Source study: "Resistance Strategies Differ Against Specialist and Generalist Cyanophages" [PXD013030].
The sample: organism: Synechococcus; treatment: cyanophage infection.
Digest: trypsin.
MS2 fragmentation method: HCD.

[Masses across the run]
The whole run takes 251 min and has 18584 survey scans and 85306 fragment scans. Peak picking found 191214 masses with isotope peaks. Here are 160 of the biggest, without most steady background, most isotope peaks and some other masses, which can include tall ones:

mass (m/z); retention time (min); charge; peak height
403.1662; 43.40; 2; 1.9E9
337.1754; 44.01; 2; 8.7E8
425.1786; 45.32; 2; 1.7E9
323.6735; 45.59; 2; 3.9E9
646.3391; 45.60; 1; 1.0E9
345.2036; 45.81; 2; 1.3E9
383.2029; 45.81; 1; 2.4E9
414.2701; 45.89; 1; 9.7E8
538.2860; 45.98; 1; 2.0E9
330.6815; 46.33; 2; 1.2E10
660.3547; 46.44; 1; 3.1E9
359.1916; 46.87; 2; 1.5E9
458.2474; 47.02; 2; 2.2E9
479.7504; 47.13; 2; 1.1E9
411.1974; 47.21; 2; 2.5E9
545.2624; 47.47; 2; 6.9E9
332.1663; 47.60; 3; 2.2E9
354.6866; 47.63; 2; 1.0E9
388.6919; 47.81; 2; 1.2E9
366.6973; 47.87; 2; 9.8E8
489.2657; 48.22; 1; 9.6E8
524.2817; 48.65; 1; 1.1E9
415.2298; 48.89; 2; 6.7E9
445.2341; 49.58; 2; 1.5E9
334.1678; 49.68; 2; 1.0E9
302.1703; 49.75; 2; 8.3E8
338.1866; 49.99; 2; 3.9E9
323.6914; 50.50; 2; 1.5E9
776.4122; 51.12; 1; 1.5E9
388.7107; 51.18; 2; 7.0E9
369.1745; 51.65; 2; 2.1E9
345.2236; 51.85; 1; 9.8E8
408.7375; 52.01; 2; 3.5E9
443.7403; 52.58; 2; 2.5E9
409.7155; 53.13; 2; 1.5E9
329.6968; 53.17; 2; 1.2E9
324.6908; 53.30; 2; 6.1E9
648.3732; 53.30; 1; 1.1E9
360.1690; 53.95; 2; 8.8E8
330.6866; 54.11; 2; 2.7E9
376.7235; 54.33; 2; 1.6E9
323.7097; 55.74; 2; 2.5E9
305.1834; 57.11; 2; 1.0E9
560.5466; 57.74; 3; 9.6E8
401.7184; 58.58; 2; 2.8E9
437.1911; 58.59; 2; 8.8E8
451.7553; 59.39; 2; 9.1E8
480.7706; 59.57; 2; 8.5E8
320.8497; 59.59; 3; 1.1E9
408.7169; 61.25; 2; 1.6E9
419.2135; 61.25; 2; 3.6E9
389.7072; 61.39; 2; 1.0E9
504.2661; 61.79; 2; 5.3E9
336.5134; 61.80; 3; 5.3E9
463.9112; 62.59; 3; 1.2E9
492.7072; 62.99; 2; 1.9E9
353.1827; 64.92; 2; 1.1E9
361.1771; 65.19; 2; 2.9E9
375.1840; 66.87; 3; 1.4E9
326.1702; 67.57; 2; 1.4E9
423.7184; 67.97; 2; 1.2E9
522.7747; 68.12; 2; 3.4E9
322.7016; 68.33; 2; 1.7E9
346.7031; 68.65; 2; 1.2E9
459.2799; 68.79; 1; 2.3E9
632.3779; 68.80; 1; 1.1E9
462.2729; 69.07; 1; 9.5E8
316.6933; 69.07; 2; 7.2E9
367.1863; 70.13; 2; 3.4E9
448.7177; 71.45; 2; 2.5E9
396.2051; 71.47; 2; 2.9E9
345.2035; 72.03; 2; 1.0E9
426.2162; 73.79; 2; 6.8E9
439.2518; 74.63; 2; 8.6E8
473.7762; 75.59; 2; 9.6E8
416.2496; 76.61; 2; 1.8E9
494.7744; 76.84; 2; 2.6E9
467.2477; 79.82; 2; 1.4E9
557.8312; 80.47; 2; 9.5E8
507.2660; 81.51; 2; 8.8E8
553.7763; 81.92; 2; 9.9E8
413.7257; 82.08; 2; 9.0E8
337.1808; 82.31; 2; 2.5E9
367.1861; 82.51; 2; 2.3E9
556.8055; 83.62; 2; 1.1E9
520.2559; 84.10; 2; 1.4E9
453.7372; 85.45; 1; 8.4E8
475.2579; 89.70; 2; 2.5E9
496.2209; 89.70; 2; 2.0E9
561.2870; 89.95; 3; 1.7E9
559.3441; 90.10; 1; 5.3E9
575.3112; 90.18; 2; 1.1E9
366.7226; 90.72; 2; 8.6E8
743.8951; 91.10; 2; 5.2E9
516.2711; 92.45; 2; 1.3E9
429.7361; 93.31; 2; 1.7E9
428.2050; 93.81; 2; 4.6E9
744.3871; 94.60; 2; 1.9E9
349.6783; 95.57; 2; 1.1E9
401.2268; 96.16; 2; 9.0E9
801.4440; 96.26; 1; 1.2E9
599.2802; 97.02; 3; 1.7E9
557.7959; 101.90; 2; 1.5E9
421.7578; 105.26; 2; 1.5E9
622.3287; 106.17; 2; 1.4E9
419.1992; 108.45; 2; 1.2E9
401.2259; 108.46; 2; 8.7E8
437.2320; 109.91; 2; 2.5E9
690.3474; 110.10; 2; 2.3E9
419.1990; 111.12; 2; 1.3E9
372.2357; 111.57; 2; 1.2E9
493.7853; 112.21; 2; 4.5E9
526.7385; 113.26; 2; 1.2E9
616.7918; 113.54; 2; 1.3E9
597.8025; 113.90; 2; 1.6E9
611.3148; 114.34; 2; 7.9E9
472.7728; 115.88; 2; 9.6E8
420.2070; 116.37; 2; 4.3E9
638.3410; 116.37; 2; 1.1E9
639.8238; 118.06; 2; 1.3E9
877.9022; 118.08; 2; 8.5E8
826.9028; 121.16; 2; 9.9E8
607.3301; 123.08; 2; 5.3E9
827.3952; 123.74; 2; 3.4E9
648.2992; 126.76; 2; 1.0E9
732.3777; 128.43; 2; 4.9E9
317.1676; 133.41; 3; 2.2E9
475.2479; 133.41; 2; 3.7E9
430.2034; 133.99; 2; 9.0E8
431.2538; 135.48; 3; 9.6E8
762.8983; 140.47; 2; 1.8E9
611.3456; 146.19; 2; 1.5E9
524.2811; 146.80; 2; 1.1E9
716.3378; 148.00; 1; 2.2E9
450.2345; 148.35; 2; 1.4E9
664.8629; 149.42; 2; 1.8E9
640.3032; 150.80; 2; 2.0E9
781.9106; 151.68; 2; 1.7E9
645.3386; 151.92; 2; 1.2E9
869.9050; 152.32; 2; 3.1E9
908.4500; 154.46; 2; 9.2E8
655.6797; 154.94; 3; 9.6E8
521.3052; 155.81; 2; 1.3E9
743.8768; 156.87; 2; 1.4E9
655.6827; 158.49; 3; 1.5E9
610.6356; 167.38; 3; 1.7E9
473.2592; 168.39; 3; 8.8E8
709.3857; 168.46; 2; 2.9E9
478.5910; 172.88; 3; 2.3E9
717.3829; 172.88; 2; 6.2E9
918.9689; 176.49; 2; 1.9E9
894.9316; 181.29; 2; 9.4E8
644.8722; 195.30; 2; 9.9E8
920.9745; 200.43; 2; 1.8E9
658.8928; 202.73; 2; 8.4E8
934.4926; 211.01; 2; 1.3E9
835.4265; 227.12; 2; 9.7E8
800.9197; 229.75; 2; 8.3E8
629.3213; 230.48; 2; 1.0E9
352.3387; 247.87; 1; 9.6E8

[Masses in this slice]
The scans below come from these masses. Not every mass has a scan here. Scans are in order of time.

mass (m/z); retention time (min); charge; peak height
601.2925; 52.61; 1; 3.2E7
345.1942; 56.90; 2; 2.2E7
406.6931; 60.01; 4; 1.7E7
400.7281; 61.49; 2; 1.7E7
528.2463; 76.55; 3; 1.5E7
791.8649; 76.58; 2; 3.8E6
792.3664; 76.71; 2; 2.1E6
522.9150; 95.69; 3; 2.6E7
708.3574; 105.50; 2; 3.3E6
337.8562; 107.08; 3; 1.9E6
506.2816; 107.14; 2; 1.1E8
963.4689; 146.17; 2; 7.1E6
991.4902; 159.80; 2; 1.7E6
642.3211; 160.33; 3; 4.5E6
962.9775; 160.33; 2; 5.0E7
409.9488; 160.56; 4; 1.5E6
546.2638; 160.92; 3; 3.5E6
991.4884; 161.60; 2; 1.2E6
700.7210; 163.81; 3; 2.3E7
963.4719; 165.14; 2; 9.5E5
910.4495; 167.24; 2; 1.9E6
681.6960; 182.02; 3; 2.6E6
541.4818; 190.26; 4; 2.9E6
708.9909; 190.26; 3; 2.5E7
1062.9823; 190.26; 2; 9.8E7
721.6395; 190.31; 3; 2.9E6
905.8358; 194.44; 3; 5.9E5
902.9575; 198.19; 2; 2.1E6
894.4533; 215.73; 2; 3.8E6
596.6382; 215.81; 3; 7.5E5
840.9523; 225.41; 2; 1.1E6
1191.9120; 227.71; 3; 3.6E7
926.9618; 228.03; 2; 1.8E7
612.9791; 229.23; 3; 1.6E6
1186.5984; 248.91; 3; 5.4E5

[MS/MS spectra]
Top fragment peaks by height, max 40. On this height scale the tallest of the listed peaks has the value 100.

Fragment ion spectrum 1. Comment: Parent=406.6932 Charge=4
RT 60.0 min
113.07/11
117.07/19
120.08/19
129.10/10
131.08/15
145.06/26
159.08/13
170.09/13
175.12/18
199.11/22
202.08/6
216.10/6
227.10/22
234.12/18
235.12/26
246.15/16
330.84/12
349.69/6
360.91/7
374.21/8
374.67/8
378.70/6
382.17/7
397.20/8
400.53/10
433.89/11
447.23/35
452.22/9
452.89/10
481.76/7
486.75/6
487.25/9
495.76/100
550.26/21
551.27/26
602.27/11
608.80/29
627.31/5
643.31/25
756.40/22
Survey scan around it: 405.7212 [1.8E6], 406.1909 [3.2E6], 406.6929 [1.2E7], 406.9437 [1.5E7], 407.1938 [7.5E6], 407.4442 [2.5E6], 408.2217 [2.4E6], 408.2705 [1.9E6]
Proposed peptides:
1. SGGTPEPHLGM[Carbamidomethyl]EQAR - 0.40
2. SGGTPEPH[Carbamidomethyl]LGMEQAR - 0.15
3. SGGTPEPHLGME[Carbamidomethyl]QAR - 0.10
4. [Carbamidomethyl]-SGGTPEPHLGMEQAR - 0.05
5. something else - 0.30
The site of the modification is ambiguous.
Peak identities, assuming the first: 117.07 (a2), 145.06 (b2), 175.12 (y1), 202.08 (b3), 246.15 (y2), 374.21 (y3), 374.67 (y6^2+), 382.17 (b8^2+)

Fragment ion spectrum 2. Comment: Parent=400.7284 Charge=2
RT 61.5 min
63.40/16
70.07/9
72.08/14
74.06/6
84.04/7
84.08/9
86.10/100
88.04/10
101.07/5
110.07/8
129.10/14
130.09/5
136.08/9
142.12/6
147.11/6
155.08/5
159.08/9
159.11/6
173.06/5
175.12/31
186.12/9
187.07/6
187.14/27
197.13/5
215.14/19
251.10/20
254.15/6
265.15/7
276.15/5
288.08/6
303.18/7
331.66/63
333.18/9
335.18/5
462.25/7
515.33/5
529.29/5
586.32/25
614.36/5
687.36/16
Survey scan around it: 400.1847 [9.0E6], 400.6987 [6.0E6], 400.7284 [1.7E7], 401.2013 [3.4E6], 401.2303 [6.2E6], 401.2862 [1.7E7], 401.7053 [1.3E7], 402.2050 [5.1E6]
Proposed peptides:
1. ITGPVGKE - 0.98
Peak identities: 70.07 (immonium P), 72.08 (immonium V), 74.06 (immonium T), 84.04 (immonium E-H2O), 84.08 (immonium K-NH3), 86.10 (immonium L/I), 155.08 (int(GP)), 159.08 (int(TG)), 186.12 (int(GK)), 187.14 (a2), 197.13 (b2-H2O), 215.14 (b2), 254.15 (b3-H2O), 265.15 (y5^2+), 276.15 (y2), 333.18 (y3), 335.18 (y7-H2O^2+), 529.29 (y5), 586.32 (y6), 687.36 (y7)

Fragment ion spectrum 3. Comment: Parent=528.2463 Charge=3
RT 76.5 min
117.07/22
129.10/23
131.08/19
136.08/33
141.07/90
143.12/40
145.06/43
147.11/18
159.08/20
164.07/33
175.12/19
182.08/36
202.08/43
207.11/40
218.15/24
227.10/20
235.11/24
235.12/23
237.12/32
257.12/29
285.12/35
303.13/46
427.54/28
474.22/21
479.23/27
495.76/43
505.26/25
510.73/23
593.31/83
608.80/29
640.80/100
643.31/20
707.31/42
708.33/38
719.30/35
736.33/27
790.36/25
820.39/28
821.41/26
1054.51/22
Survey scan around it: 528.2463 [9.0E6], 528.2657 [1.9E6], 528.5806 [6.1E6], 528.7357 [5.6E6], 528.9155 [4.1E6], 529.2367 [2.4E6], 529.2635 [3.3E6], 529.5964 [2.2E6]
Proposed peptides:
1. SGGTPEPHLGM[Oxidation]EQAR - 0.99
Peak identities: 117.07 (a2), 145.06 (b2), 175.12 (y1), 202.08 (b3), 285.12 (b4-H2O), 303.13 (b4), 479.23 (y8^2+), 608.80 (y11-CH4SO^2+), 640.80 (y11^2+), 643.31 (y6-CH4SO), 707.31 (y6), 820.39 (y7), 1054.51 (y9)

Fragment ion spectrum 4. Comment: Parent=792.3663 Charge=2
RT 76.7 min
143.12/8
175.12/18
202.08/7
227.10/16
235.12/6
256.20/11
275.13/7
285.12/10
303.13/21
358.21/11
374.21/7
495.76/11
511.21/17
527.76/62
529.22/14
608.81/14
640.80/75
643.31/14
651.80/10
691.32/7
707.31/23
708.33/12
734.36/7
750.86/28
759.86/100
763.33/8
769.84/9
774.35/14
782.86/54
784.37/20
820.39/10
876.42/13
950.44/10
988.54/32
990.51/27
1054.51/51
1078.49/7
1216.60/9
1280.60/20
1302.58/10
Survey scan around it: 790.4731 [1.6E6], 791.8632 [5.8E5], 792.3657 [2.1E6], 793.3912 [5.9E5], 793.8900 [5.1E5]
Proposed peptides:
1. SGGTPEPHLGM[Oxidation]EQAR as its M+1 isotope - 0.99
Peak identities: 175.12 (y1), 202.08 (b3), 227.10 (int(PE)), 235.12 (int(PH)), 275.13 (a4), 285.12 (b4-H2O), 303.13 (b4), 374.21 (y3), 495.76 (y9-CH4SO^2+), 511.21 (b6-H2O), 527.76 (y9^2+), 529.22 (b6), 608.81 (y11-CH4SO^2+), 640.80 (y11^2+), 643.31 (y6-CH4SO), 691.32 (y12^2+), 707.31 (y6), 759.86 (prec-CH4SO^2+), 763.33 (b8), 782.86 (prec-H2O^2+), 820.39 (y7), 876.42 (b9), 990.51 (y9-CH4SO), 1054.51 (y9), 1216.60 (y11-CH4SO), 1280.60 (y11)

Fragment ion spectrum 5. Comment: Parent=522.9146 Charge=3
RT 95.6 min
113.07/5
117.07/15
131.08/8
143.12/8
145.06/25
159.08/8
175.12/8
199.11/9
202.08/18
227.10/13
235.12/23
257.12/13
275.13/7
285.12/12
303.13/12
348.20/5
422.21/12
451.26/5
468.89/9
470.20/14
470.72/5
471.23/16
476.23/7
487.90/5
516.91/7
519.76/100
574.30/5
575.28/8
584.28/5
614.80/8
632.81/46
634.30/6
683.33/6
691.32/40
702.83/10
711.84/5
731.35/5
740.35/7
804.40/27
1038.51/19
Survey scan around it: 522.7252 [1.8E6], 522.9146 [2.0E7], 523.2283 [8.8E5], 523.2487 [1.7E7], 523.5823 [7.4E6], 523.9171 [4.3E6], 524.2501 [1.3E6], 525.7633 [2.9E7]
Compared with scan 3, the neutral mass is about 16.00 Da lighter. Shared peaks include scan 3's b2, b3, b4 and y1. Shifted by that mass, divided by the ion's charge: scan 3's y6 to 691.32, y7 to 804.40, y8^2+ to 471.23, y9 to 1038.51, y11^2+ to 632.81.
Proposed peptides:
1. SGGTPEPHLGMEQAR - 0.99
Peak identities: 117.07 (a2), 131.08 (int(GT-CO)), 145.06 (b2), 159.08 (int(GT)), 175.12 (y1), 199.11 (int(TP)), 202.08 (b3), 227.10 (int(PE)), 235.12 (int(PH)), 275.13 (a4), 285.12 (b4-H2O), 303.13 (b4), 348.20 (int(PHL)), 471.23 (y8^2+), 516.91 (prec-H2O^3+), 519.76 (y9^2+), 574.30 (int(PEPHL)), 575.28 (y10-H2O^2+), 584.28 (y10^2+), 632.81 (y11^2+), 634.30 (y5), 683.33 (y12^2+), 691.32 (y6), 702.83 (y13-H2O^2+), 711.84 (y13^2+), 731.35 (y14-H2O^2+), 740.35 (y14^2+), 804.40 (y7), 1038.51 (y9)

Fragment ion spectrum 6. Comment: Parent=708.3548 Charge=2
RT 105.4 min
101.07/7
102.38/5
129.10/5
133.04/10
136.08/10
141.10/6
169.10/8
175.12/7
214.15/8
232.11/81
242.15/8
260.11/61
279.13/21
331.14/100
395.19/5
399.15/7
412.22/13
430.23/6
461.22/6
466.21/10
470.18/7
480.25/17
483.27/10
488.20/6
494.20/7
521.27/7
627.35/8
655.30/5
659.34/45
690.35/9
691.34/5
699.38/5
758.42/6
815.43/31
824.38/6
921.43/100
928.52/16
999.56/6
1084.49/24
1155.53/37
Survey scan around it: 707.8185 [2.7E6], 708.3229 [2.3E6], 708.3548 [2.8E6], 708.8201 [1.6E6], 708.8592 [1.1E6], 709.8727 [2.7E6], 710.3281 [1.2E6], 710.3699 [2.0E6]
Proposed peptides: no peptide assigned

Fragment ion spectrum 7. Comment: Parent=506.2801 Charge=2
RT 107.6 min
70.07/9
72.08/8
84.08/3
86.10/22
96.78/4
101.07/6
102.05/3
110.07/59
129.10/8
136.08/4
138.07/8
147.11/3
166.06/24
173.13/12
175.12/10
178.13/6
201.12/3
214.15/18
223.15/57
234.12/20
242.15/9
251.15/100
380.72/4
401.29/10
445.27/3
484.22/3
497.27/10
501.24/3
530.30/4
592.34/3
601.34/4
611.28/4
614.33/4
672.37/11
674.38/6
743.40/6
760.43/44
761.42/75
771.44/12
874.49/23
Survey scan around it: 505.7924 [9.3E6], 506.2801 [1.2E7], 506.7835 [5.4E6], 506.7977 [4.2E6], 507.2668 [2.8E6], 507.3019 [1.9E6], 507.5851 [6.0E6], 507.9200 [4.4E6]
Proposed peptides:
1. HLSTGDLLR - 0.98
Peak identities: 86.10 (immonium L/I), 110.07 (immonium H), 173.13 (int(LS-CO)), 175.12 (y1), 201.12 (int(LS)), 223.15 (a2), 251.15 (b2), 401.29 (y3), 497.27 (prec-H2O^2+), 611.28 (b6), 674.38 (y6), 743.40 (y7-H2O), 761.42 (y7), 874.49 (y8)

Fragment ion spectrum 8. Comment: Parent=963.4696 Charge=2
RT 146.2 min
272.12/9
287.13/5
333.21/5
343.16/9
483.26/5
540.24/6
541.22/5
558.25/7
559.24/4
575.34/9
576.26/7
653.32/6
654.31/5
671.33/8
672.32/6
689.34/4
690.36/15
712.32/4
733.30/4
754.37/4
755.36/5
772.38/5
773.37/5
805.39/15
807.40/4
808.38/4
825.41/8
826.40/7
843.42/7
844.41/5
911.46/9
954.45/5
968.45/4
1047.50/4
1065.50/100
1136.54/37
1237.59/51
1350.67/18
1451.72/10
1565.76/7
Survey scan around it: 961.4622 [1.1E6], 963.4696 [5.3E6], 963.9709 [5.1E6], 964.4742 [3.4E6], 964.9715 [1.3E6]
Proposed peptides:
1. STTANTLTAPYN[Deamidated]DLESVK - 0.99
Peak identities: 272.12 (b3-H2O), 287.13 (int(TAN)), 333.21 (y3), 343.16 (b4-H2O), 558.25 (b6-H2O), 559.24 (b6-NH3), 575.34 (y5), 576.26 (b6), 671.33 (b7-H2O), 672.32 (b7-NH3), 689.34 (b7), 690.36 (y6), 733.30 (int(PYN[Deamidated]DLE)), 772.38 (b8-H2O), 773.37 (b8-NH3), 805.39 (y7), 843.42 (b9-H2O), 954.45 (prec-H2O^2+), 968.45 (y8), 1047.50 (y9-H2O), 1065.50 (y9), 1136.54 (y10), 1237.59 (y11), 1350.67 (y12), 1451.72 (y13), 1565.76 (y14)

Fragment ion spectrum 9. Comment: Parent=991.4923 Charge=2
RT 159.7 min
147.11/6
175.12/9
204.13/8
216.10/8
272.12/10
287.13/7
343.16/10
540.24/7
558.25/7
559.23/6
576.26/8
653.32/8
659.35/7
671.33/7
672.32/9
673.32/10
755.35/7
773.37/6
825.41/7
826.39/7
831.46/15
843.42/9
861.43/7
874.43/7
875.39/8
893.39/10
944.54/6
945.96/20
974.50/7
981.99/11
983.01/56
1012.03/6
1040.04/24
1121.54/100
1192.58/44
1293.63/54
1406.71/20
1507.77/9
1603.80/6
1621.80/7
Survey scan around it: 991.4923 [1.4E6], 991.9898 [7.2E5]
Proposed peptides:
1. STTANTLTAPYNDLE[Carbamidomethyl]SVK - 0.15
2. STTANTLTAPYND[Carbamidomethyl]LESVK - 0.10
3. something else - 0.75
The site of the modification is ambiguous.
Peak identities, assuming the first: 147.11 (y1), 216.10 (int(NT)), 272.12 (b3-H2O), 287.13 (int(TAN)), 343.16 (b4-H2O), 558.25 (b6-H2O), 559.23 (b6-NH3), 576.26 (b6), 671.33 (b7-H2O), 672.32 (b7-NH3), 773.37 (b8-NH3), 843.42 (b9-H2O), 861.43 (b9), 1121.54 (b11), 1192.58 (y10), 1293.63 (y11), 1406.71 (y12), 1507.77 (y13), 1603.80 (y14-H2O), 1621.80 (y14)

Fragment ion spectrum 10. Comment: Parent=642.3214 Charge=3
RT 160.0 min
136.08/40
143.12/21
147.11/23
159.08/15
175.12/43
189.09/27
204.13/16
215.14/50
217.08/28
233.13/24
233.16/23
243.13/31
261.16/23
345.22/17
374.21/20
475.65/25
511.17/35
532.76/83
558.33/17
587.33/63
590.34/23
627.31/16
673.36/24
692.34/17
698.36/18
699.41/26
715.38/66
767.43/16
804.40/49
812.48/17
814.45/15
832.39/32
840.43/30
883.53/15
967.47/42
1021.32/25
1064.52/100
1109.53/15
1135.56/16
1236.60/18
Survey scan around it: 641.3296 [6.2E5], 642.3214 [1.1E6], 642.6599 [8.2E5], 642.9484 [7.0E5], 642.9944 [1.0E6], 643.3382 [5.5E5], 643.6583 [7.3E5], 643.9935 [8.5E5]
Against scan 8, this peptide measures about 0.98 Da lighter. Moved by the same mass: that scan's y7 to 804.40, y8 to 967.47, y9 to 1064.52, y10 to 1135.56, y11 to 1236.60.
Proposed peptides:
1. STTANTLTAPYNDLESVK - 0.90
Peak identities: 136.08 (immonium Y), 147.11 (y1), 189.09 (b2), 532.76 (y9^2+), 804.40 (y7), 967.47 (y8), 1064.52 (y9), 1135.56 (y10), 1236.60 (y11)

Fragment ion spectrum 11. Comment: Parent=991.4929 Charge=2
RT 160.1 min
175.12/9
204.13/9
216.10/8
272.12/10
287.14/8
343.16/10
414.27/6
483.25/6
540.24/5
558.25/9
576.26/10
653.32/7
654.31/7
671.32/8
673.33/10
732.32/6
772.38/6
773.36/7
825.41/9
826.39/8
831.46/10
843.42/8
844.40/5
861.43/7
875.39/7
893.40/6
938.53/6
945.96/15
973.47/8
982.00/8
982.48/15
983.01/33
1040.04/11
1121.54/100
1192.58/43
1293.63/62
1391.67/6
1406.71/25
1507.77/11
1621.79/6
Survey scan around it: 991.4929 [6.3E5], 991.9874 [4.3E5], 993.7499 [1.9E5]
Proposed peptides:
1. STTANTLTAPYNDLESVK[Carbamidomethyl] - 0.25
2. STTANTLTAPYNDLE[Carbamidomethyl]SVK - 0.05
3. STTANTLTAPYND[Carbamidomethyl]LESVK - 0.05
4. something else - 0.65
The site of the modification is ambiguous.
Peak identities, assuming the first: 204.13 (y1), 216.10 (int(NT)), 272.12 (b3-H2O), 287.14 (int(TAN)), 343.16 (b4-H2O), 558.25 (b6-H2O), 576.26 (b6), 772.38 (b8-H2O), 773.36 (b8-NH3), 843.42 (b9-H2O), 844.40 (b9-NH3), 861.43 (b9), 982.48 (prec-H2O^2+), 1121.54 (b11), 1192.58 (y10), 1293.63 (y11), 1406.71 (y12), 1507.77 (y13), 1621.79 (y14)

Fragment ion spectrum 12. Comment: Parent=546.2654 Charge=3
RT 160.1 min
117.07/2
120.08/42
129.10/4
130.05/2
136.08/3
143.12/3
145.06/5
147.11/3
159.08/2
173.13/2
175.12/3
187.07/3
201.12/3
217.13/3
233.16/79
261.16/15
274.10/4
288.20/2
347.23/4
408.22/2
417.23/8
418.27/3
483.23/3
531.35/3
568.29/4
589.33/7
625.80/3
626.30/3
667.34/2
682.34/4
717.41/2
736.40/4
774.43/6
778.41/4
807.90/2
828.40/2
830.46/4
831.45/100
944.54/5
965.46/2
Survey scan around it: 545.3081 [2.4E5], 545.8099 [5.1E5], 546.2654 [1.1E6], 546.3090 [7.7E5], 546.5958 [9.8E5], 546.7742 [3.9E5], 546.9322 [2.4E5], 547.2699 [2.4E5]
Proposed peptides:
1. SGEIDGIHYFFHSK - 0.90
Peak identities: 117.07 (a2), 120.08 (immonium F), 129.10 (y1-H2O), 136.08 (immonium Y), 145.06 (b2), 147.11 (y1), 274.10 (b3), 483.23 (y7^2+), 568.29 (y9^2+), 625.80 (y10^2+), 626.30 (y10^2+ iso1), 682.34 (y11^2+), 828.40 (y6), 965.46 (y7)

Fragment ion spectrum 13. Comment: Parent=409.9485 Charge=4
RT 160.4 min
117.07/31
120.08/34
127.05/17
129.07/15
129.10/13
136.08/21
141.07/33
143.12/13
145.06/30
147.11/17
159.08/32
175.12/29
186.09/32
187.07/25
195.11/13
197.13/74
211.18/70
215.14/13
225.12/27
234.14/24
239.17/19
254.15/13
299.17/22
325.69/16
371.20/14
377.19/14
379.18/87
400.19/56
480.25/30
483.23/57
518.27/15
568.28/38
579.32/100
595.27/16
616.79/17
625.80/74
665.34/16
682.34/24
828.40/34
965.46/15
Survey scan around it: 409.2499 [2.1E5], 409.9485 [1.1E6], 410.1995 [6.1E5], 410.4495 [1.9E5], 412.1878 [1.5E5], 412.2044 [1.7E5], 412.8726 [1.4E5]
Same neutral mass as scan 12, in a different charge state and at about the same time. Recurring here: scan 12's b2, y1, y6, y7, y7^2+, y9^2+, y10^2+ and y11^2+.
Proposed peptides:
1. SGEIDGIHYFFHSK - 0.99
Peak identities: 117.07 (a2), 120.08 (immonium F), 127.05 (b2-H2O), 129.10 (y1-H2O), 136.08 (immonium Y), 145.06 (b2), 147.11 (y1), 234.14 (y2), 371.20 (y3), 483.23 (y7^2+), 518.27 (y4), 568.28 (y9^2+), 616.79 (y10-H2O^2+), 625.80 (y10^2+), 665.34 (y5), 682.34 (y11^2+), 828.40 (y6), 965.46 (y7)

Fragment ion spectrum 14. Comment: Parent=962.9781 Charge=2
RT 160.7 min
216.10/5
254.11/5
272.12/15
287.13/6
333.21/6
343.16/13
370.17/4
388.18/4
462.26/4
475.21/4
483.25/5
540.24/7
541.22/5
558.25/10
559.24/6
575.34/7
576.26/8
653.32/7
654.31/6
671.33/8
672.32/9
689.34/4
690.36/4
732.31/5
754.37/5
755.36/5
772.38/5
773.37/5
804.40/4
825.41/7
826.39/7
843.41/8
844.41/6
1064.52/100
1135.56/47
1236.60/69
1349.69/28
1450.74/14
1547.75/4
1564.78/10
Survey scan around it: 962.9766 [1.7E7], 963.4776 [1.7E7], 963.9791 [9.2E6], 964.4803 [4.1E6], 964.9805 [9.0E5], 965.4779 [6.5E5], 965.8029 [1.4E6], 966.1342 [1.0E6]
The same neutral mass as scan 10, in a different charge state. Shared peaks include scan 10's y7, y9, y10 and y11.
Proposed peptides:
1. STTANTLTAPYNDLESVK - 0.99
Peak identities: 216.10 (int(NT)), 272.12 (b3-H2O), 287.13 (int(TAN)), 333.21 (y3), 343.16 (b4-H2O), 388.18 (int(TTAN)), 462.26 (y4), 475.21 (b5), 558.25 (b6-H2O), 559.24 (b6-NH3), 575.34 (y5), 576.26 (b6), 671.33 (b7-H2O), 672.32 (b7-NH3), 689.34 (b7), 690.36 (y6), 732.31 (int(PYNDLE)), 772.38 (b8-H2O), 773.37 (b8-NH3), 804.40 (y7), 843.41 (b9-H2O), 844.41 (b9-NH3), 1064.52 (y9), 1135.56 (y10), 1236.60 (y11), 1349.69 (y12), 1450.74 (y13), 1547.75 (y14-NH3), 1564.78 (y14)

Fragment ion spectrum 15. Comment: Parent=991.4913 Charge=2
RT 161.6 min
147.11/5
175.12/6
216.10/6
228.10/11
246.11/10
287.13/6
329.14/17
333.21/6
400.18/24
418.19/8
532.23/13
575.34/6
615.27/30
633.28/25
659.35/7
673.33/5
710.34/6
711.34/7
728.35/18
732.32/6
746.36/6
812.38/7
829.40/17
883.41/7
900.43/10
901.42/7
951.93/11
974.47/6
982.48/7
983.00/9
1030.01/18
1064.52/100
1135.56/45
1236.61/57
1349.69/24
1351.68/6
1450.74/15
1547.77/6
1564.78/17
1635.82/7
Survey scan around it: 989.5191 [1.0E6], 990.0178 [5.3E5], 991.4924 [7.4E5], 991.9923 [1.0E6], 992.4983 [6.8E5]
Relative to scan 10, this peptide measures about 57.03 Da heavier. Shared peaks include scan 10's y1, y9, y10 and y11. Shifted by that mass: scan 10's b2 to 246.11.
Proposed peptides:
1. [Carbamidomethyl]-STTANTLTAPYNDLESVK - 0.60
2. something else - 0.40
Peak identities: 147.11 (y1), 216.10 (int(NT)), 228.10 (b2-H2O), 246.11 (b2), 287.13 (int(TAN)), 329.14 (b3-H2O), 333.21 (y3), 400.18 (b4-H2O), 418.19 (b4), 532.23 (b5), 575.34 (y5), 615.27 (b6-H2O), 633.28 (b6), 728.35 (b7-H2O), 732.32 (int(PYNDLE)), 746.36 (b7), 829.40 (b8-H2O), 900.43 (b9-H2O), 901.42 (b9-NH3), 982.48 (prec-H2O^2+), 1064.52 (y9), 1135.56 (y10), 1236.61 (y11), 1349.69 (y12), 1450.74 (y13), 1547.77 (y14-NH3), 1564.78 (y14), 1635.82 (y15)

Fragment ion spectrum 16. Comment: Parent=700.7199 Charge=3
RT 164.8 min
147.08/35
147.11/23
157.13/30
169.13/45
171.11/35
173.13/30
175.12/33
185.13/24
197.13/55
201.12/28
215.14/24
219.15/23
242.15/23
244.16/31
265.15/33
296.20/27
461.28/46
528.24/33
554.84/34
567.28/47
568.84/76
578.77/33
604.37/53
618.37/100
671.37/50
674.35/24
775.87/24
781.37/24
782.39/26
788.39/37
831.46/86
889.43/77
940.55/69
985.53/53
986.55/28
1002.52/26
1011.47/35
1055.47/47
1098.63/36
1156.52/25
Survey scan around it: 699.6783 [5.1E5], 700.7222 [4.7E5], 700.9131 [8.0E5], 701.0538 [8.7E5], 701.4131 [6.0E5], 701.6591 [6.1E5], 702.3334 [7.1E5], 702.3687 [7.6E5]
Proposed peptides:
1. AVAIMKAASAALITNTNSQPK - 0.85
2. something else - 0.15
Peak identities: 147.11 (y1), 171.11 (b2), 242.15 (b3), 244.16 (y2), 674.35 (y6), 788.39 (y7), 889.43 (y8), 1002.52 (y9), 1098.63 (b12)

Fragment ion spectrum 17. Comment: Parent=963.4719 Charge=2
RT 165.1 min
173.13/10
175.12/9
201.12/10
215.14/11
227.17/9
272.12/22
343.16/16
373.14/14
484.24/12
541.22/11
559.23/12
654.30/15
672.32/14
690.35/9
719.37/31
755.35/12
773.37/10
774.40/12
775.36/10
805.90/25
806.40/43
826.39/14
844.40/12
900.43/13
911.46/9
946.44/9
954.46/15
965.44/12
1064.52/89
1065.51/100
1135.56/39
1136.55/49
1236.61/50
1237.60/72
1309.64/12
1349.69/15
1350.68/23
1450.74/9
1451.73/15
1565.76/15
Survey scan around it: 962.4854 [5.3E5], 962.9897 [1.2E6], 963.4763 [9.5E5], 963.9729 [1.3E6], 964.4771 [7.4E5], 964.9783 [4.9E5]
Compared with scan 10, this peptide measures about 0.99 Da heavier. Recurring here: that scan's y9, y10 and y11.
Proposed peptides:
1. STTAN[Deamidated]TLTAPYNDLESVK - 0.90
Peak identities: 272.12 (b3-H2O), 343.16 (b4-H2O), 559.23 (b6-H2O), 672.32 (b7-H2O), 773.37 (b8-H2O), 844.40 (b9-H2O), 954.46 (prec-H2O^2+), 1064.52 (y9), 1135.56 (y10), 1236.61 (y11), 1349.69 (y12), 1450.74 (y13), 1451.73 (y13 iso1), 1565.76 (y14)

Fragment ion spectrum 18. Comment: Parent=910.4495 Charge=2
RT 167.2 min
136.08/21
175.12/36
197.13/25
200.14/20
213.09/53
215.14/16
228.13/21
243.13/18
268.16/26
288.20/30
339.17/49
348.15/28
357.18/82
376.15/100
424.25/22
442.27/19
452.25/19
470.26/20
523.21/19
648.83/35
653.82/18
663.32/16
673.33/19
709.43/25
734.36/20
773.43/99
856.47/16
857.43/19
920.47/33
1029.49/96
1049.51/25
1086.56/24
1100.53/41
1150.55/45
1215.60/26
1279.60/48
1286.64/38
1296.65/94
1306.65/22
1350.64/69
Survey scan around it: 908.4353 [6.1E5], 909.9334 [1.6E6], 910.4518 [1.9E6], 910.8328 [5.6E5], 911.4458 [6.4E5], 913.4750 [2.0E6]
Proposed peptides:
1. ELNIAETEM[Oxidation]PGLM[Oxidation]ALR - 0.98
Peak identities: 175.12 (y1), 200.14 (int(LN-CO)), 215.14 (a2), 228.13 (int(LN)), 243.13 (b2), 268.16 (int(PGL)), 288.20 (y2), 339.17 (b3-H2O), 357.18 (b3), 442.27 (a4), 452.25 (b4-H2O), 470.26 (b4), 709.43 (y7-CH4SO), 773.43 (y7), 856.47 (y8-CH4SO), 920.47 (y8), 1049.51 (y9), 1086.56 (y10-CH4SO), 1150.55 (y10), 1215.60 (y11-CH4SO), 1279.60 (y11), 1286.64 (y12-CH4SO), 1350.64 (y12)

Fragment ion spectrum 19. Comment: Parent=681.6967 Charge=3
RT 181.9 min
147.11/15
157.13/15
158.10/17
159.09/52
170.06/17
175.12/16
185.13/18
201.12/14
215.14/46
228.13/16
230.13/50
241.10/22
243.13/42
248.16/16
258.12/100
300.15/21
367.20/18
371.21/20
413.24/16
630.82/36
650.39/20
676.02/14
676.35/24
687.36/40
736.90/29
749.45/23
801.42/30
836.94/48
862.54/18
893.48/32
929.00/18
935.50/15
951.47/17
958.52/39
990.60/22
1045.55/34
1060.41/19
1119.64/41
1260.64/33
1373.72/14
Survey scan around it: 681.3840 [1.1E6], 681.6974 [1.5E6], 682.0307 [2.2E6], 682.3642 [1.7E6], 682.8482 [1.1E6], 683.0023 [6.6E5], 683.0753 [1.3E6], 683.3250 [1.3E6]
Proposed peptides:
1. WAIAEVLSQSPK[Carbamidomethyl]AEEVTK - 0.70
2. something else - 0.30
Peak identities: 147.11 (y1), 157.13 (int(AI-CO)), 159.09 (immonium W), 185.13 (int(AI)), 201.12 (int(LS)), 230.13 (a2), 248.16 (y2), 258.12 (b2), 300.15 (int(AEV)), 371.21 (b3), 413.24 (int(IAEV)), 630.82 (y11^2+), 676.02 (prec-NH3^3+), 676.35 (y6), 687.36 (y12^2+), 736.90 (y13^2+), 801.42 (y14^2+), 836.94 (y15^2+), 893.48 (y16^2+), 929.00 (y17^2+), 958.52 (y8), 1045.55 (y9), 1260.64 (y11), 1373.72 (y12)

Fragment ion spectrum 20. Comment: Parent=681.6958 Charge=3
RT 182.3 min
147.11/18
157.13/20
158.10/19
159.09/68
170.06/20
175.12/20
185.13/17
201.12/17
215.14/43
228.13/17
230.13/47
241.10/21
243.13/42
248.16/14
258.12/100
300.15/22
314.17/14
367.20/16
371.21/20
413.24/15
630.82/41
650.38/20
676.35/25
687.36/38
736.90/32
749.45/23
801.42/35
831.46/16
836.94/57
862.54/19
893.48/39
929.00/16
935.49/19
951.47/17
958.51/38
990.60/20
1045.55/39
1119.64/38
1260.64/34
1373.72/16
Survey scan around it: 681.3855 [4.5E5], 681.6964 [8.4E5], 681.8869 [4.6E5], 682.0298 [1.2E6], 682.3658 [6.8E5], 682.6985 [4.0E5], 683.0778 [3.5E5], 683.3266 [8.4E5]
Proposed peptides:
1. WAIAEVLSQSPK[Carbamidomethyl]AEEVTK - 0.70
2. something else - 0.30
Peak identities: 147.11 (y1), 157.13 (int(AI-CO)), 159.09 (immonium W), 185.13 (int(AI)), 201.12 (int(LS)), 230.13 (a2), 248.16 (y2), 258.12 (b2), 300.15 (int(AEV)), 314.17 (int(IAE)), 371.21 (b3), 413.24 (int(IAEV)), 630.82 (y11^2+), 676.35 (y6), 687.36 (y12^2+), 736.90 (y13^2+), 801.42 (y14^2+), 836.94 (y15^2+), 893.48 (y16^2+), 929.00 (y17^2+), 958.51 (y8), 1045.55 (y9), 1260.64 (y11), 1373.72 (y12)

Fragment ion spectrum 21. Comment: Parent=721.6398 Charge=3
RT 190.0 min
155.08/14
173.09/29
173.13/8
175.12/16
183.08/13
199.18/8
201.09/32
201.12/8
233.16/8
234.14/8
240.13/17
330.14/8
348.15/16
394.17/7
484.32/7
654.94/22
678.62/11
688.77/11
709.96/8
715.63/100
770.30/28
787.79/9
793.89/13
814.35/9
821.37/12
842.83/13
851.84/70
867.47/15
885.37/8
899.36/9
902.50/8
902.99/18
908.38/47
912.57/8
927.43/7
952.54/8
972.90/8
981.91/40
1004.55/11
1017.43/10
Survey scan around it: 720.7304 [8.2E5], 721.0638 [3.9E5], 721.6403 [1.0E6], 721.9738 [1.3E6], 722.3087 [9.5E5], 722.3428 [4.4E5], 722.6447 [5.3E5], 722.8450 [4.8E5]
Proposed peptides:
1. EAFLYYPIQYEGQEC[Carbamidomethyl]SK, carrying a calcium ion in place of two protons (+37.947 Da) at an undetermined site - 0.90
Peak identities: 173.09 (a2), 183.08 (b2-H2O), 201.09 (b2), 234.14 (y2), 330.14 (b3-H2O), 348.15 (b3), 394.17 (y3), 654.94 (y15^3+), 678.62 (y16^3+), 688.77 (y11^2+), 715.63 (prec-H2O^3+), 770.30 (y12^2+), 842.83 (y13-H2O^2+), 851.84 (y13^2+), 908.38 (y14^2+), 972.90 (y15-H2O^2+), 981.91 (y15^2+), 1017.43 (y16^2+)

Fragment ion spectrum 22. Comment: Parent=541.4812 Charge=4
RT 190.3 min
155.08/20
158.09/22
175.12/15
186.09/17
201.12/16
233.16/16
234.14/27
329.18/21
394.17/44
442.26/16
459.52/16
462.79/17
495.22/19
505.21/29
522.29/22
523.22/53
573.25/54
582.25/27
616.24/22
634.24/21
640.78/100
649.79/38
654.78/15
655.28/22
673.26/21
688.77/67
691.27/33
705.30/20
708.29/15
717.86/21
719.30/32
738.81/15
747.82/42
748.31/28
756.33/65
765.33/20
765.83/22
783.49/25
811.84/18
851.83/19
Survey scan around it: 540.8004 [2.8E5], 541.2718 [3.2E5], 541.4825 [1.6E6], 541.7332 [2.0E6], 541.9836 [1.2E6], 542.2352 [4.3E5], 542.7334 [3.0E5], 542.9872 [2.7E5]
Proposed peptides:
1. EAFLYYPIQYEGQEC[Carbamidomethyl]SK with a calcium ion in place of two protons (+37.947 Da); the site is not settled - 0.40
2. something else - 0.60
Peak identities: 234.14 (y2), 394.17 (y3), 505.21 (y4-H2O), 523.22 (y4), 634.24 (y5-NH3), 688.77 (y11^2+), 691.27 (y6-NH3), 708.29 (y6), 851.83 (y13^2+)

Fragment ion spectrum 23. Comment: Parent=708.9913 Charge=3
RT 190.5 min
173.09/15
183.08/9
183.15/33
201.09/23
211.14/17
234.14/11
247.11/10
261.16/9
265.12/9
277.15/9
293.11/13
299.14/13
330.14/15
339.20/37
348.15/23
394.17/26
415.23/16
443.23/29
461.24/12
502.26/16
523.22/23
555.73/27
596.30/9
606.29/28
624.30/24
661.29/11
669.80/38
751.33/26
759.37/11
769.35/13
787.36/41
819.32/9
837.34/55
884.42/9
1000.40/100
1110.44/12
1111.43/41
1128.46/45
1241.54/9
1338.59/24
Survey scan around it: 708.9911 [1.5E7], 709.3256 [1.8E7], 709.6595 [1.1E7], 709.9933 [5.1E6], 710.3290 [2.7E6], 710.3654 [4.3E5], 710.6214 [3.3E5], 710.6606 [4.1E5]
Compared with scan 21, the neutral mass is about 37.95 Da lighter. Recurring here: scan 21's b2, b3, y2 and y3. Moved by the same mass, divided by the ion's charge: that scan's y11^2+ to 669.80, y12^2+ to 751.33.
Proposed peptides:
1. EAFLYYPIQYEGQEC[Carbamidomethyl]SK - 0.99
Peak identities: 173.09 (a2), 183.08 (b2-H2O), 183.15 (int(PI-CO)), 201.09 (b2), 211.14 (int(PI)), 234.14 (y2), 261.16 (int(FL)), 265.12 (int(YE-CO)), 277.15 (int(LY)), 293.11 (int(YE)), 330.14 (b3-H2O), 339.20 (int(PIQ)), 348.15 (b3), 394.17 (y3), 443.23 (b4-H2O), 461.24 (b4), 502.26 (int(YPIQ)), 523.22 (y4), 555.73 (y9-H2O^2+), 596.30 (a5), 606.29 (b5-H2O), 624.30 (b5), 661.29 (y11-NH3^2+), 669.80 (y11^2+), 751.33 (y12^2+), 759.37 (a6), 769.35 (b6-H2O), 787.36 (b6), 819.32 (y7-H2O), 837.34 (y7), 884.42 (b7), 1000.40 (y8), 1110.44 (y9-H2O), 1111.43 (y9-NH3), 1128.46 (y9), 1241.54 (y10), 1338.59 (y11)

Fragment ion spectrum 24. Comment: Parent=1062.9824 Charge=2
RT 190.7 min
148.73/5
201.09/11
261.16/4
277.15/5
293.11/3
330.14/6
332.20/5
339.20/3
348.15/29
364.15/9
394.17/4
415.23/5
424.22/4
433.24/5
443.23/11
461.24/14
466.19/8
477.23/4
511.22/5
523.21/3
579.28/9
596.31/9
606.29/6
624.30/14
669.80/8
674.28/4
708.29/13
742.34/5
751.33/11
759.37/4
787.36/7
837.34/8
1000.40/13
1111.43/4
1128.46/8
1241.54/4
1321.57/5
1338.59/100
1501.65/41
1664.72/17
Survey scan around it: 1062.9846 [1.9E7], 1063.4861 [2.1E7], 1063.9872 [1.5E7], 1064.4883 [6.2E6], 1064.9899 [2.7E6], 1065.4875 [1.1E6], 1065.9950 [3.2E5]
Same neutral mass as scan 23, at another charge and at about the same time. Shared peaks include scan 23's y4, y7, y8, y9, y10, y11, y11^2+ and y12^2+.
Proposed peptides:
1. EAFLYYPIQYEGQEC[Carbamidomethyl]SK - 0.99
Peak identities: 201.09 (b2), 261.16 (int(FL)), 277.15 (int(LY)), 293.11 (int(YE)), 330.14 (b3-H2O), 332.20 (int(AFL)), 339.20 (int(PIQ)), 348.15 (b3), 394.17 (y3), 424.22 (int(FLY)), 433.24 (a4), 443.23 (b4-H2O), 461.24 (b4), 523.21 (y4), 596.31 (a5), 606.29 (b5-H2O), 624.30 (b5), 669.80 (y11^2+), 708.29 (y6), 751.33 (y12^2+), 759.37 (a6), 787.36 (b6), 837.34 (y7), 1000.40 (y8), 1111.43 (y9-NH3), 1128.46 (y9), 1241.54 (y10), 1321.57 (y11-NH3), 1338.59 (y11), 1501.65 (y12), 1664.72 (y13)

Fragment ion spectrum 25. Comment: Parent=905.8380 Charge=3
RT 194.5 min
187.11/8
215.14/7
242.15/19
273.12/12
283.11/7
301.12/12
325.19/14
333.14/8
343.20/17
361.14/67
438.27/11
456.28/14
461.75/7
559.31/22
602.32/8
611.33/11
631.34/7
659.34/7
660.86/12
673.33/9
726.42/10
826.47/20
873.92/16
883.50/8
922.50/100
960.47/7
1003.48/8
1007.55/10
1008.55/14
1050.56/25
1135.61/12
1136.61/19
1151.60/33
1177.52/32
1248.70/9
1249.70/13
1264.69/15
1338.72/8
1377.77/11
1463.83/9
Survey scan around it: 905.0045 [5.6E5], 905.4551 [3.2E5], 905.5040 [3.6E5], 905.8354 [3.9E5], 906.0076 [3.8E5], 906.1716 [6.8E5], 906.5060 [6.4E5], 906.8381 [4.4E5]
Proposed peptides:
1. KSTELPAVGPGTTVLLTQPYLTTTAR - 0.90
Peak identities: 215.14 (int(LT)), 325.19 (int(PAVG)), 343.20 (int(LTQ)), 456.28 (int(LLTQ)), 461.75 (y8^2+), 559.31 (b5), 611.33 (b13-H2O^2+), 660.86 (b14-H2O^2+), 826.47 (b8), 922.50 (y8), 1050.56 (y9), 1151.60 (y10), 1264.69 (y11), 1338.72 (b14), 1377.77 (y12)

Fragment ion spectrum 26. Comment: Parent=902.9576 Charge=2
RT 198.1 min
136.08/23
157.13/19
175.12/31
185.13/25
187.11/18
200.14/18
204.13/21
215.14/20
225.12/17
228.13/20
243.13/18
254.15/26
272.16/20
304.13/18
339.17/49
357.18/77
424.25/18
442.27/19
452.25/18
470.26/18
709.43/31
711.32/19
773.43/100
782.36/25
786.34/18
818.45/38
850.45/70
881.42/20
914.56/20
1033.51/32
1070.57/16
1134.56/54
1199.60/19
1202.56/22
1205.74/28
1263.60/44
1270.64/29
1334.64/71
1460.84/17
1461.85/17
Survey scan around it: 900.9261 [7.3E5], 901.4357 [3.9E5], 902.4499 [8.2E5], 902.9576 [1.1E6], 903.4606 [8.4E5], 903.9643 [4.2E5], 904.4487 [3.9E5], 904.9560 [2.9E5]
Proposed peptides:
1. ELNIAETEMPGLM[Oxidation]ALR as its M+1 isotope - 0.70
2. ELNIAETEMP[Oxidation]GLMALR as its M+1 isotope - 0.30
The site of the modification is ambiguous.
Peak identities, assuming the first: 157.13 (int(IA-CO)), 175.12 (y1), 185.13 (int(IA)), 200.14 (int(LN-CO)), 215.14 (a2), 225.12 (b2-H2O), 228.13 (int(LN)), 243.13 (b2), 339.17 (b3-H2O), 357.18 (b3), 452.25 (b4-H2O), 470.26 (b4), 709.43 (y7-CH4SO), 773.43 (y7), 1033.51 (y9), 1070.57 (y10-CH4SO), 1134.56 (y10), 1199.60 (y11-CH4SO), 1263.60 (y11), 1270.64 (y12-CH4SO), 1334.64 (y12)

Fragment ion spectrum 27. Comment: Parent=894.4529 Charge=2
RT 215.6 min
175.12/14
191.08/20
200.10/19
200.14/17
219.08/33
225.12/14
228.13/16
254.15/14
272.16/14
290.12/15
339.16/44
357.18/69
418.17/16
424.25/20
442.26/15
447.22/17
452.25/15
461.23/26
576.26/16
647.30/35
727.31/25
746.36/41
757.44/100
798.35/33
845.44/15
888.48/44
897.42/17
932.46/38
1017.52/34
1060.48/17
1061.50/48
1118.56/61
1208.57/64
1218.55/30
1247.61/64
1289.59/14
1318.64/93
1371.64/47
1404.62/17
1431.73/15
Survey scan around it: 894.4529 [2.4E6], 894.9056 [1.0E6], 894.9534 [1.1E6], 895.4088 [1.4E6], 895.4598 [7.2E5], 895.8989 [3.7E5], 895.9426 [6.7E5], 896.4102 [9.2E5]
Compared with scan 18, this peptide measures about 31.99 Da lighter. Recurring here: that scan's b3 and y1. Shifted by that mass: scan 18's y8 to 888.48, y9 to 1017.52, y10 to 1118.56, y11 to 1247.61, y12 to 1318.64.
Proposed peptides:
1. ELNIAETEMPGLMALR - 0.99
Peak identities: 175.12 (y1), 200.14 (int(LN-CO)), 225.12 (b2-H2O), 228.13 (int(LN)), 339.16 (b3-H2O), 357.18 (b3), 452.25 (b4-H2O), 757.44 (y7), 888.48 (y8), 1017.52 (y9), 1118.56 (y10), 1247.61 (y11), 1318.64 (y12), 1431.73 (y13)

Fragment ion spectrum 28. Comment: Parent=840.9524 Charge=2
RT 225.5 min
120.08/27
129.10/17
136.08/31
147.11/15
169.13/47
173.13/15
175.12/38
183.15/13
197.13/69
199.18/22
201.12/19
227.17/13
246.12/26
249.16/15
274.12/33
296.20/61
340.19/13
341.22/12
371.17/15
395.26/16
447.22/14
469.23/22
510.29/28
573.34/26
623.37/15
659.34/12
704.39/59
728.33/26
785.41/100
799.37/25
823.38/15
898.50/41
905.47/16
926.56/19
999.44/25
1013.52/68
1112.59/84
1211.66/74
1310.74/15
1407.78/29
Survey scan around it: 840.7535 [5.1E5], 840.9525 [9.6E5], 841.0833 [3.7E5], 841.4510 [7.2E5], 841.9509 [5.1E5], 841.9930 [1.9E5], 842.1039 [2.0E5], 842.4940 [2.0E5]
Proposed peptides:
1. SWPVVVDLPDGVELR - 0.99
Peak identities: 169.13 (int(PV-CO)), 175.12 (y1), 197.13 (int(PV)), 246.12 (a2), 274.12 (b2), 296.20 (int(PVV)), 371.17 (b3), 395.26 (int(PVVV)), 510.29 (int(PVVVD)), 573.34 (y5), 623.37 (int(PVVVDL)), 704.39 (y13^2+), 785.41 (y7), 898.50 (y8), 1013.52 (y9), 1112.59 (y10), 1211.66 (y11), 1310.74 (y12), 1407.78 (y13)

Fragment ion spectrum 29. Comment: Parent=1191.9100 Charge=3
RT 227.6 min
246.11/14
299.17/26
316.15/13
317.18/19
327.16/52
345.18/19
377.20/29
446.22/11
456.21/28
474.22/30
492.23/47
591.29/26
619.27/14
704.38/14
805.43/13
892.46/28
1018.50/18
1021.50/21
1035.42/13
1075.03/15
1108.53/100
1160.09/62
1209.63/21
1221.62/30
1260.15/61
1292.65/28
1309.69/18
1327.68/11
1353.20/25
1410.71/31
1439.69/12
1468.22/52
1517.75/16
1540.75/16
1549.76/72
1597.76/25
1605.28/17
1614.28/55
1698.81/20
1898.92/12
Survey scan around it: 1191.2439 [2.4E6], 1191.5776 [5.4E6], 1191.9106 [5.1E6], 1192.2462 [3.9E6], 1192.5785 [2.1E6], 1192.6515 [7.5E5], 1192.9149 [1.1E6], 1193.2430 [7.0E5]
Proposed peptides:
1. ASSVEYDDSVTVGILHSLTGTM[Oxidation]AISESTLVDTEK as its M+2 isotope - 0.99
Peak identities: 246.11 (b3), 316.15 (int(SVE)), 317.18 (a4), 327.16 (b4-H2O), 345.18 (b4), 377.20 (y3), 446.22 (a5), 456.21 (b5-H2O), 474.22 (b5), 492.23 (y4), 591.29 (y5), 619.27 (b6-H2O), 704.38 (y6), 805.43 (y7), 892.46 (y8), 1018.50 (y19^2+), 1021.50 (y9), 1035.42 (b10-H2O), 1075.03 (y20^2+), 1108.53 (y10), 1160.09 (y22^2+), 1209.63 (y23^2+), 1221.62 (y11), 1260.15 (y24^2+), 1292.65 (y12), 1309.69 (y25^2+), 1353.20 (y26^2+), 1410.71 (y27^2+), 1439.69 (y13), 1468.22 (y28^2+), 1517.75 (y29-CH4SO^2+), 1540.75 (y14), 1549.76 (y29^2+), 1597.76 (y15), 1605.28 (y30-H2O^2+), 1614.28 (y30^2+), 1698.81 (y16), 1898.92 (y18)

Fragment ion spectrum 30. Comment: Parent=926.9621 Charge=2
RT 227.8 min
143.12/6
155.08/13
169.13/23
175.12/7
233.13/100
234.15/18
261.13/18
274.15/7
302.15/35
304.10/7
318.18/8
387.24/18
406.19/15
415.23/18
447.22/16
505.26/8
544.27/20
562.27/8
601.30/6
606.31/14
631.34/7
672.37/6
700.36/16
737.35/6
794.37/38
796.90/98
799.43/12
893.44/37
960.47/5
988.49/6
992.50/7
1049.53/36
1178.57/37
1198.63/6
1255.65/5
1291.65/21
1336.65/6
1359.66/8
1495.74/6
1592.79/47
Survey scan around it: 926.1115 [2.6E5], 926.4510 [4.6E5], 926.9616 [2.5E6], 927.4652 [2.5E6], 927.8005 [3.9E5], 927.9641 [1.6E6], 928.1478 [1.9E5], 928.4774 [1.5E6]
Proposed peptides:
1. M[Oxidation]IPGFIEGVVGMTVGDSK - 0.99
Peak identities: 155.08 (int(PG)), 233.13 (a2), 234.15 (y2), 261.13 (b2), 302.15 (int(PGF)), 318.18 (int(GFI)), 406.19 (y4), 415.23 (int(IPGF)), 447.22 (y9^2+), 505.26 (y5), 544.27 (int(PGFIE)), 562.27 (b5), 601.30 (int(PGFIEG)), 606.31 (y6), 737.35 (y7), 794.37 (y8), 796.90 (y16^2+), 893.44 (y9), 960.47 (b9), 992.50 (y10), 1049.53 (y11), 1178.57 (y12), 1291.65 (y13), 1495.74 (y15), 1592.79 (y16)

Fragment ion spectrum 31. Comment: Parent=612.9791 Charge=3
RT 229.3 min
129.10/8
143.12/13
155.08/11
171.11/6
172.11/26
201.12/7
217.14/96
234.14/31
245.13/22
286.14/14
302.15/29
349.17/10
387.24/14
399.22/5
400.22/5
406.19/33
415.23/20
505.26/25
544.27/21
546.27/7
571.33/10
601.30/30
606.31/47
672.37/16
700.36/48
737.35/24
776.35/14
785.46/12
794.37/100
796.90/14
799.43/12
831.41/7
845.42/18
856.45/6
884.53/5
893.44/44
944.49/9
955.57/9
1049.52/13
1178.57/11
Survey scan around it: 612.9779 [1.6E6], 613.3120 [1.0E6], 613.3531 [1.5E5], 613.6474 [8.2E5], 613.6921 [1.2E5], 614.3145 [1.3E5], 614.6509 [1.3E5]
Relative to scan 30, the neutral mass is about 15.99 Da lighter. Shared peaks include that scan's y5, y6, y7, y8, y9, y11, y12 and y16^2+. Shifted by that mass: that scan's b2 to 245.13, b5 to 546.27, b9 to 944.49.
Proposed peptides:
1. MIPGFIEGVVGMTVGDSK - 0.99
Peak identities: 129.10 (y1-H2O), 155.08 (int(PG)), 201.12 (int(TV)), 217.14 (a2), 234.14 (y2), 245.13 (b2), 286.14 (int(EGV)), 302.15 (int(PGF)), 349.17 (y3), 399.22 (int(IEGV)), 406.19 (y4), 415.23 (int(IPGF)), 505.26 (y5), 544.27 (int(PGFIE)), 546.27 (b5), 601.30 (int(PGFIEG)), 606.31 (y6), 737.35 (y7), 776.35 (y8-H2O), 794.37 (y8), 796.90 (y16^2+), 845.42 (b8), 893.44 (y9), 944.49 (b9), 1049.52 (y11), 1178.57 (y12)

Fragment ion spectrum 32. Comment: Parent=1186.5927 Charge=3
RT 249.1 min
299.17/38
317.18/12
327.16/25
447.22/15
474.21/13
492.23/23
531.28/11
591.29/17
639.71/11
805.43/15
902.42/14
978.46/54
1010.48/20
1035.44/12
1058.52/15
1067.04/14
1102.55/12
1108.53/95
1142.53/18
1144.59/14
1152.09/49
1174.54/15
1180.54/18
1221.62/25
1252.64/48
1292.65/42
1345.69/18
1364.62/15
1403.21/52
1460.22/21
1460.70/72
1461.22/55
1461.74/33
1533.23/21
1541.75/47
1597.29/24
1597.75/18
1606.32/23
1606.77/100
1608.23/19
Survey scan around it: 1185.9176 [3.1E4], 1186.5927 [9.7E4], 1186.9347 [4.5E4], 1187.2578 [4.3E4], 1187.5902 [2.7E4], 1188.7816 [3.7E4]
Proposed peptides:
1. ASSVEYDDSVTVGILHSLTGTMAISESTLVDTEK as its M+2 isotope - 0.90
Peak identities: 327.16 (b4-H2O), 474.21 (b5), 492.23 (y4), 591.29 (y5), 805.43 (y7), 1010.48 (y19^2+), 1035.44 (b10-H2O), 1058.52 (y20-NH3^2+), 1067.04 (y20^2+), 1108.53 (y10), 1152.09 (y22^2+), 1221.62 (y11), 1292.65 (y12), 1460.22 (y28^2+), 1533.23 (y29-NH3^2+), 1541.75 (y29^2+), 1597.29 (y30-H2O^2+), 1597.75 (y30-NH3^2+)

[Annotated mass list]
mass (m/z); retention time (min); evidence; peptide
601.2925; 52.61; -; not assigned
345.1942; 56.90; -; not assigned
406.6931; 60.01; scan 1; SGGTPEPHLGM[Carbamidomethyl]EQAR (only a guess)
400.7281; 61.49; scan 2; ITGPVGKE
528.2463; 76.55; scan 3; SGGTPEPHLGM[Oxidation]EQAR
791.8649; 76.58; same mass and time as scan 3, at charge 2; SGGTPEPHLGM[Oxidation]EQAR
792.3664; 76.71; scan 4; SGGTPEPHLGM[Oxidation]EQAR as its M+1 isotope
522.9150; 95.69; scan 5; SGGTPEPHLGMEQAR
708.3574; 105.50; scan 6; not assigned
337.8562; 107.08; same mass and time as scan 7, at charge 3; HLSTGDLLR
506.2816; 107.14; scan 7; HLSTGDLLR
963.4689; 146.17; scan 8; STTANTLTAPYN[Deamidated]DLESVK
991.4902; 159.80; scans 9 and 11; STTANTLTAPYNDLESVK[Carbamidomethyl] (only a guess)
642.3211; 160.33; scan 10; STTANTLTAPYNDLESVK
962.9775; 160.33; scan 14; STTANTLTAPYNDLESVK
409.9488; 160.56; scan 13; SGEIDGIHYFFHSK
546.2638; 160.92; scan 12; SGEIDGIHYFFHSK
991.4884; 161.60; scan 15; [Carbamidomethyl]-STTANTLTAPYNDLESVK (uncertain)
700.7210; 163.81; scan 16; AVAIMKAASAALITNTNSQPK
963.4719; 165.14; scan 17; STTAN[Deamidated]TLTAPYNDLESVK
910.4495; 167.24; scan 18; ELNIAETEM[Oxidation]PGLM[Oxidation]ALR
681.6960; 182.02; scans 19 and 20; WAIAEVLSQSPK[Carbamidomethyl]AEEVTK (uncertain)
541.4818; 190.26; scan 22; EAFLYYPIQYEGQEC[Carbamidomethyl]SK + a calcium ion in place of two protons (+37.947 Da) (site open) (only a guess)
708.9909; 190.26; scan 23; EAFLYYPIQYEGQEC[Carbamidomethyl]SK
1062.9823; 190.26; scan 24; EAFLYYPIQYEGQEC[Carbamidomethyl]SK
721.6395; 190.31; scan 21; EAFLYYPIQYEGQEC[Carbamidomethyl]SK and a calcium ion in place of two protons (+37.947 Da), position not fixed by the fragments
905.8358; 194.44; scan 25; KSTELPAVGPGTTVLLTQPYLTTTAR
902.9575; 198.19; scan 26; ELNIAETEMPGLM[Oxidation]ALR as its M+1 isotope (site uncertain)
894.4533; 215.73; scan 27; ELNIAETEMPGLMALR
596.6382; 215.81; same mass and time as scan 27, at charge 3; ELNIAETEMPGLMALR
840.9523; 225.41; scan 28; SWPVVVDLPDGVELR
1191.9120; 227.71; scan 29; ASSVEYDDSVTVGILHSLTGTM[Oxidation]AISESTLVDTEK as its M+2 isotope
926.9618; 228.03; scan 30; M[Oxidation]IPGFIEGVVGMTVGDSK
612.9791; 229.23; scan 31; MIPGFIEGVVGMTVGDSK
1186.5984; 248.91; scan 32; ASSVEYDDSVTVGILHSLTGTMAISESTLVDTEK as its M+2 isotope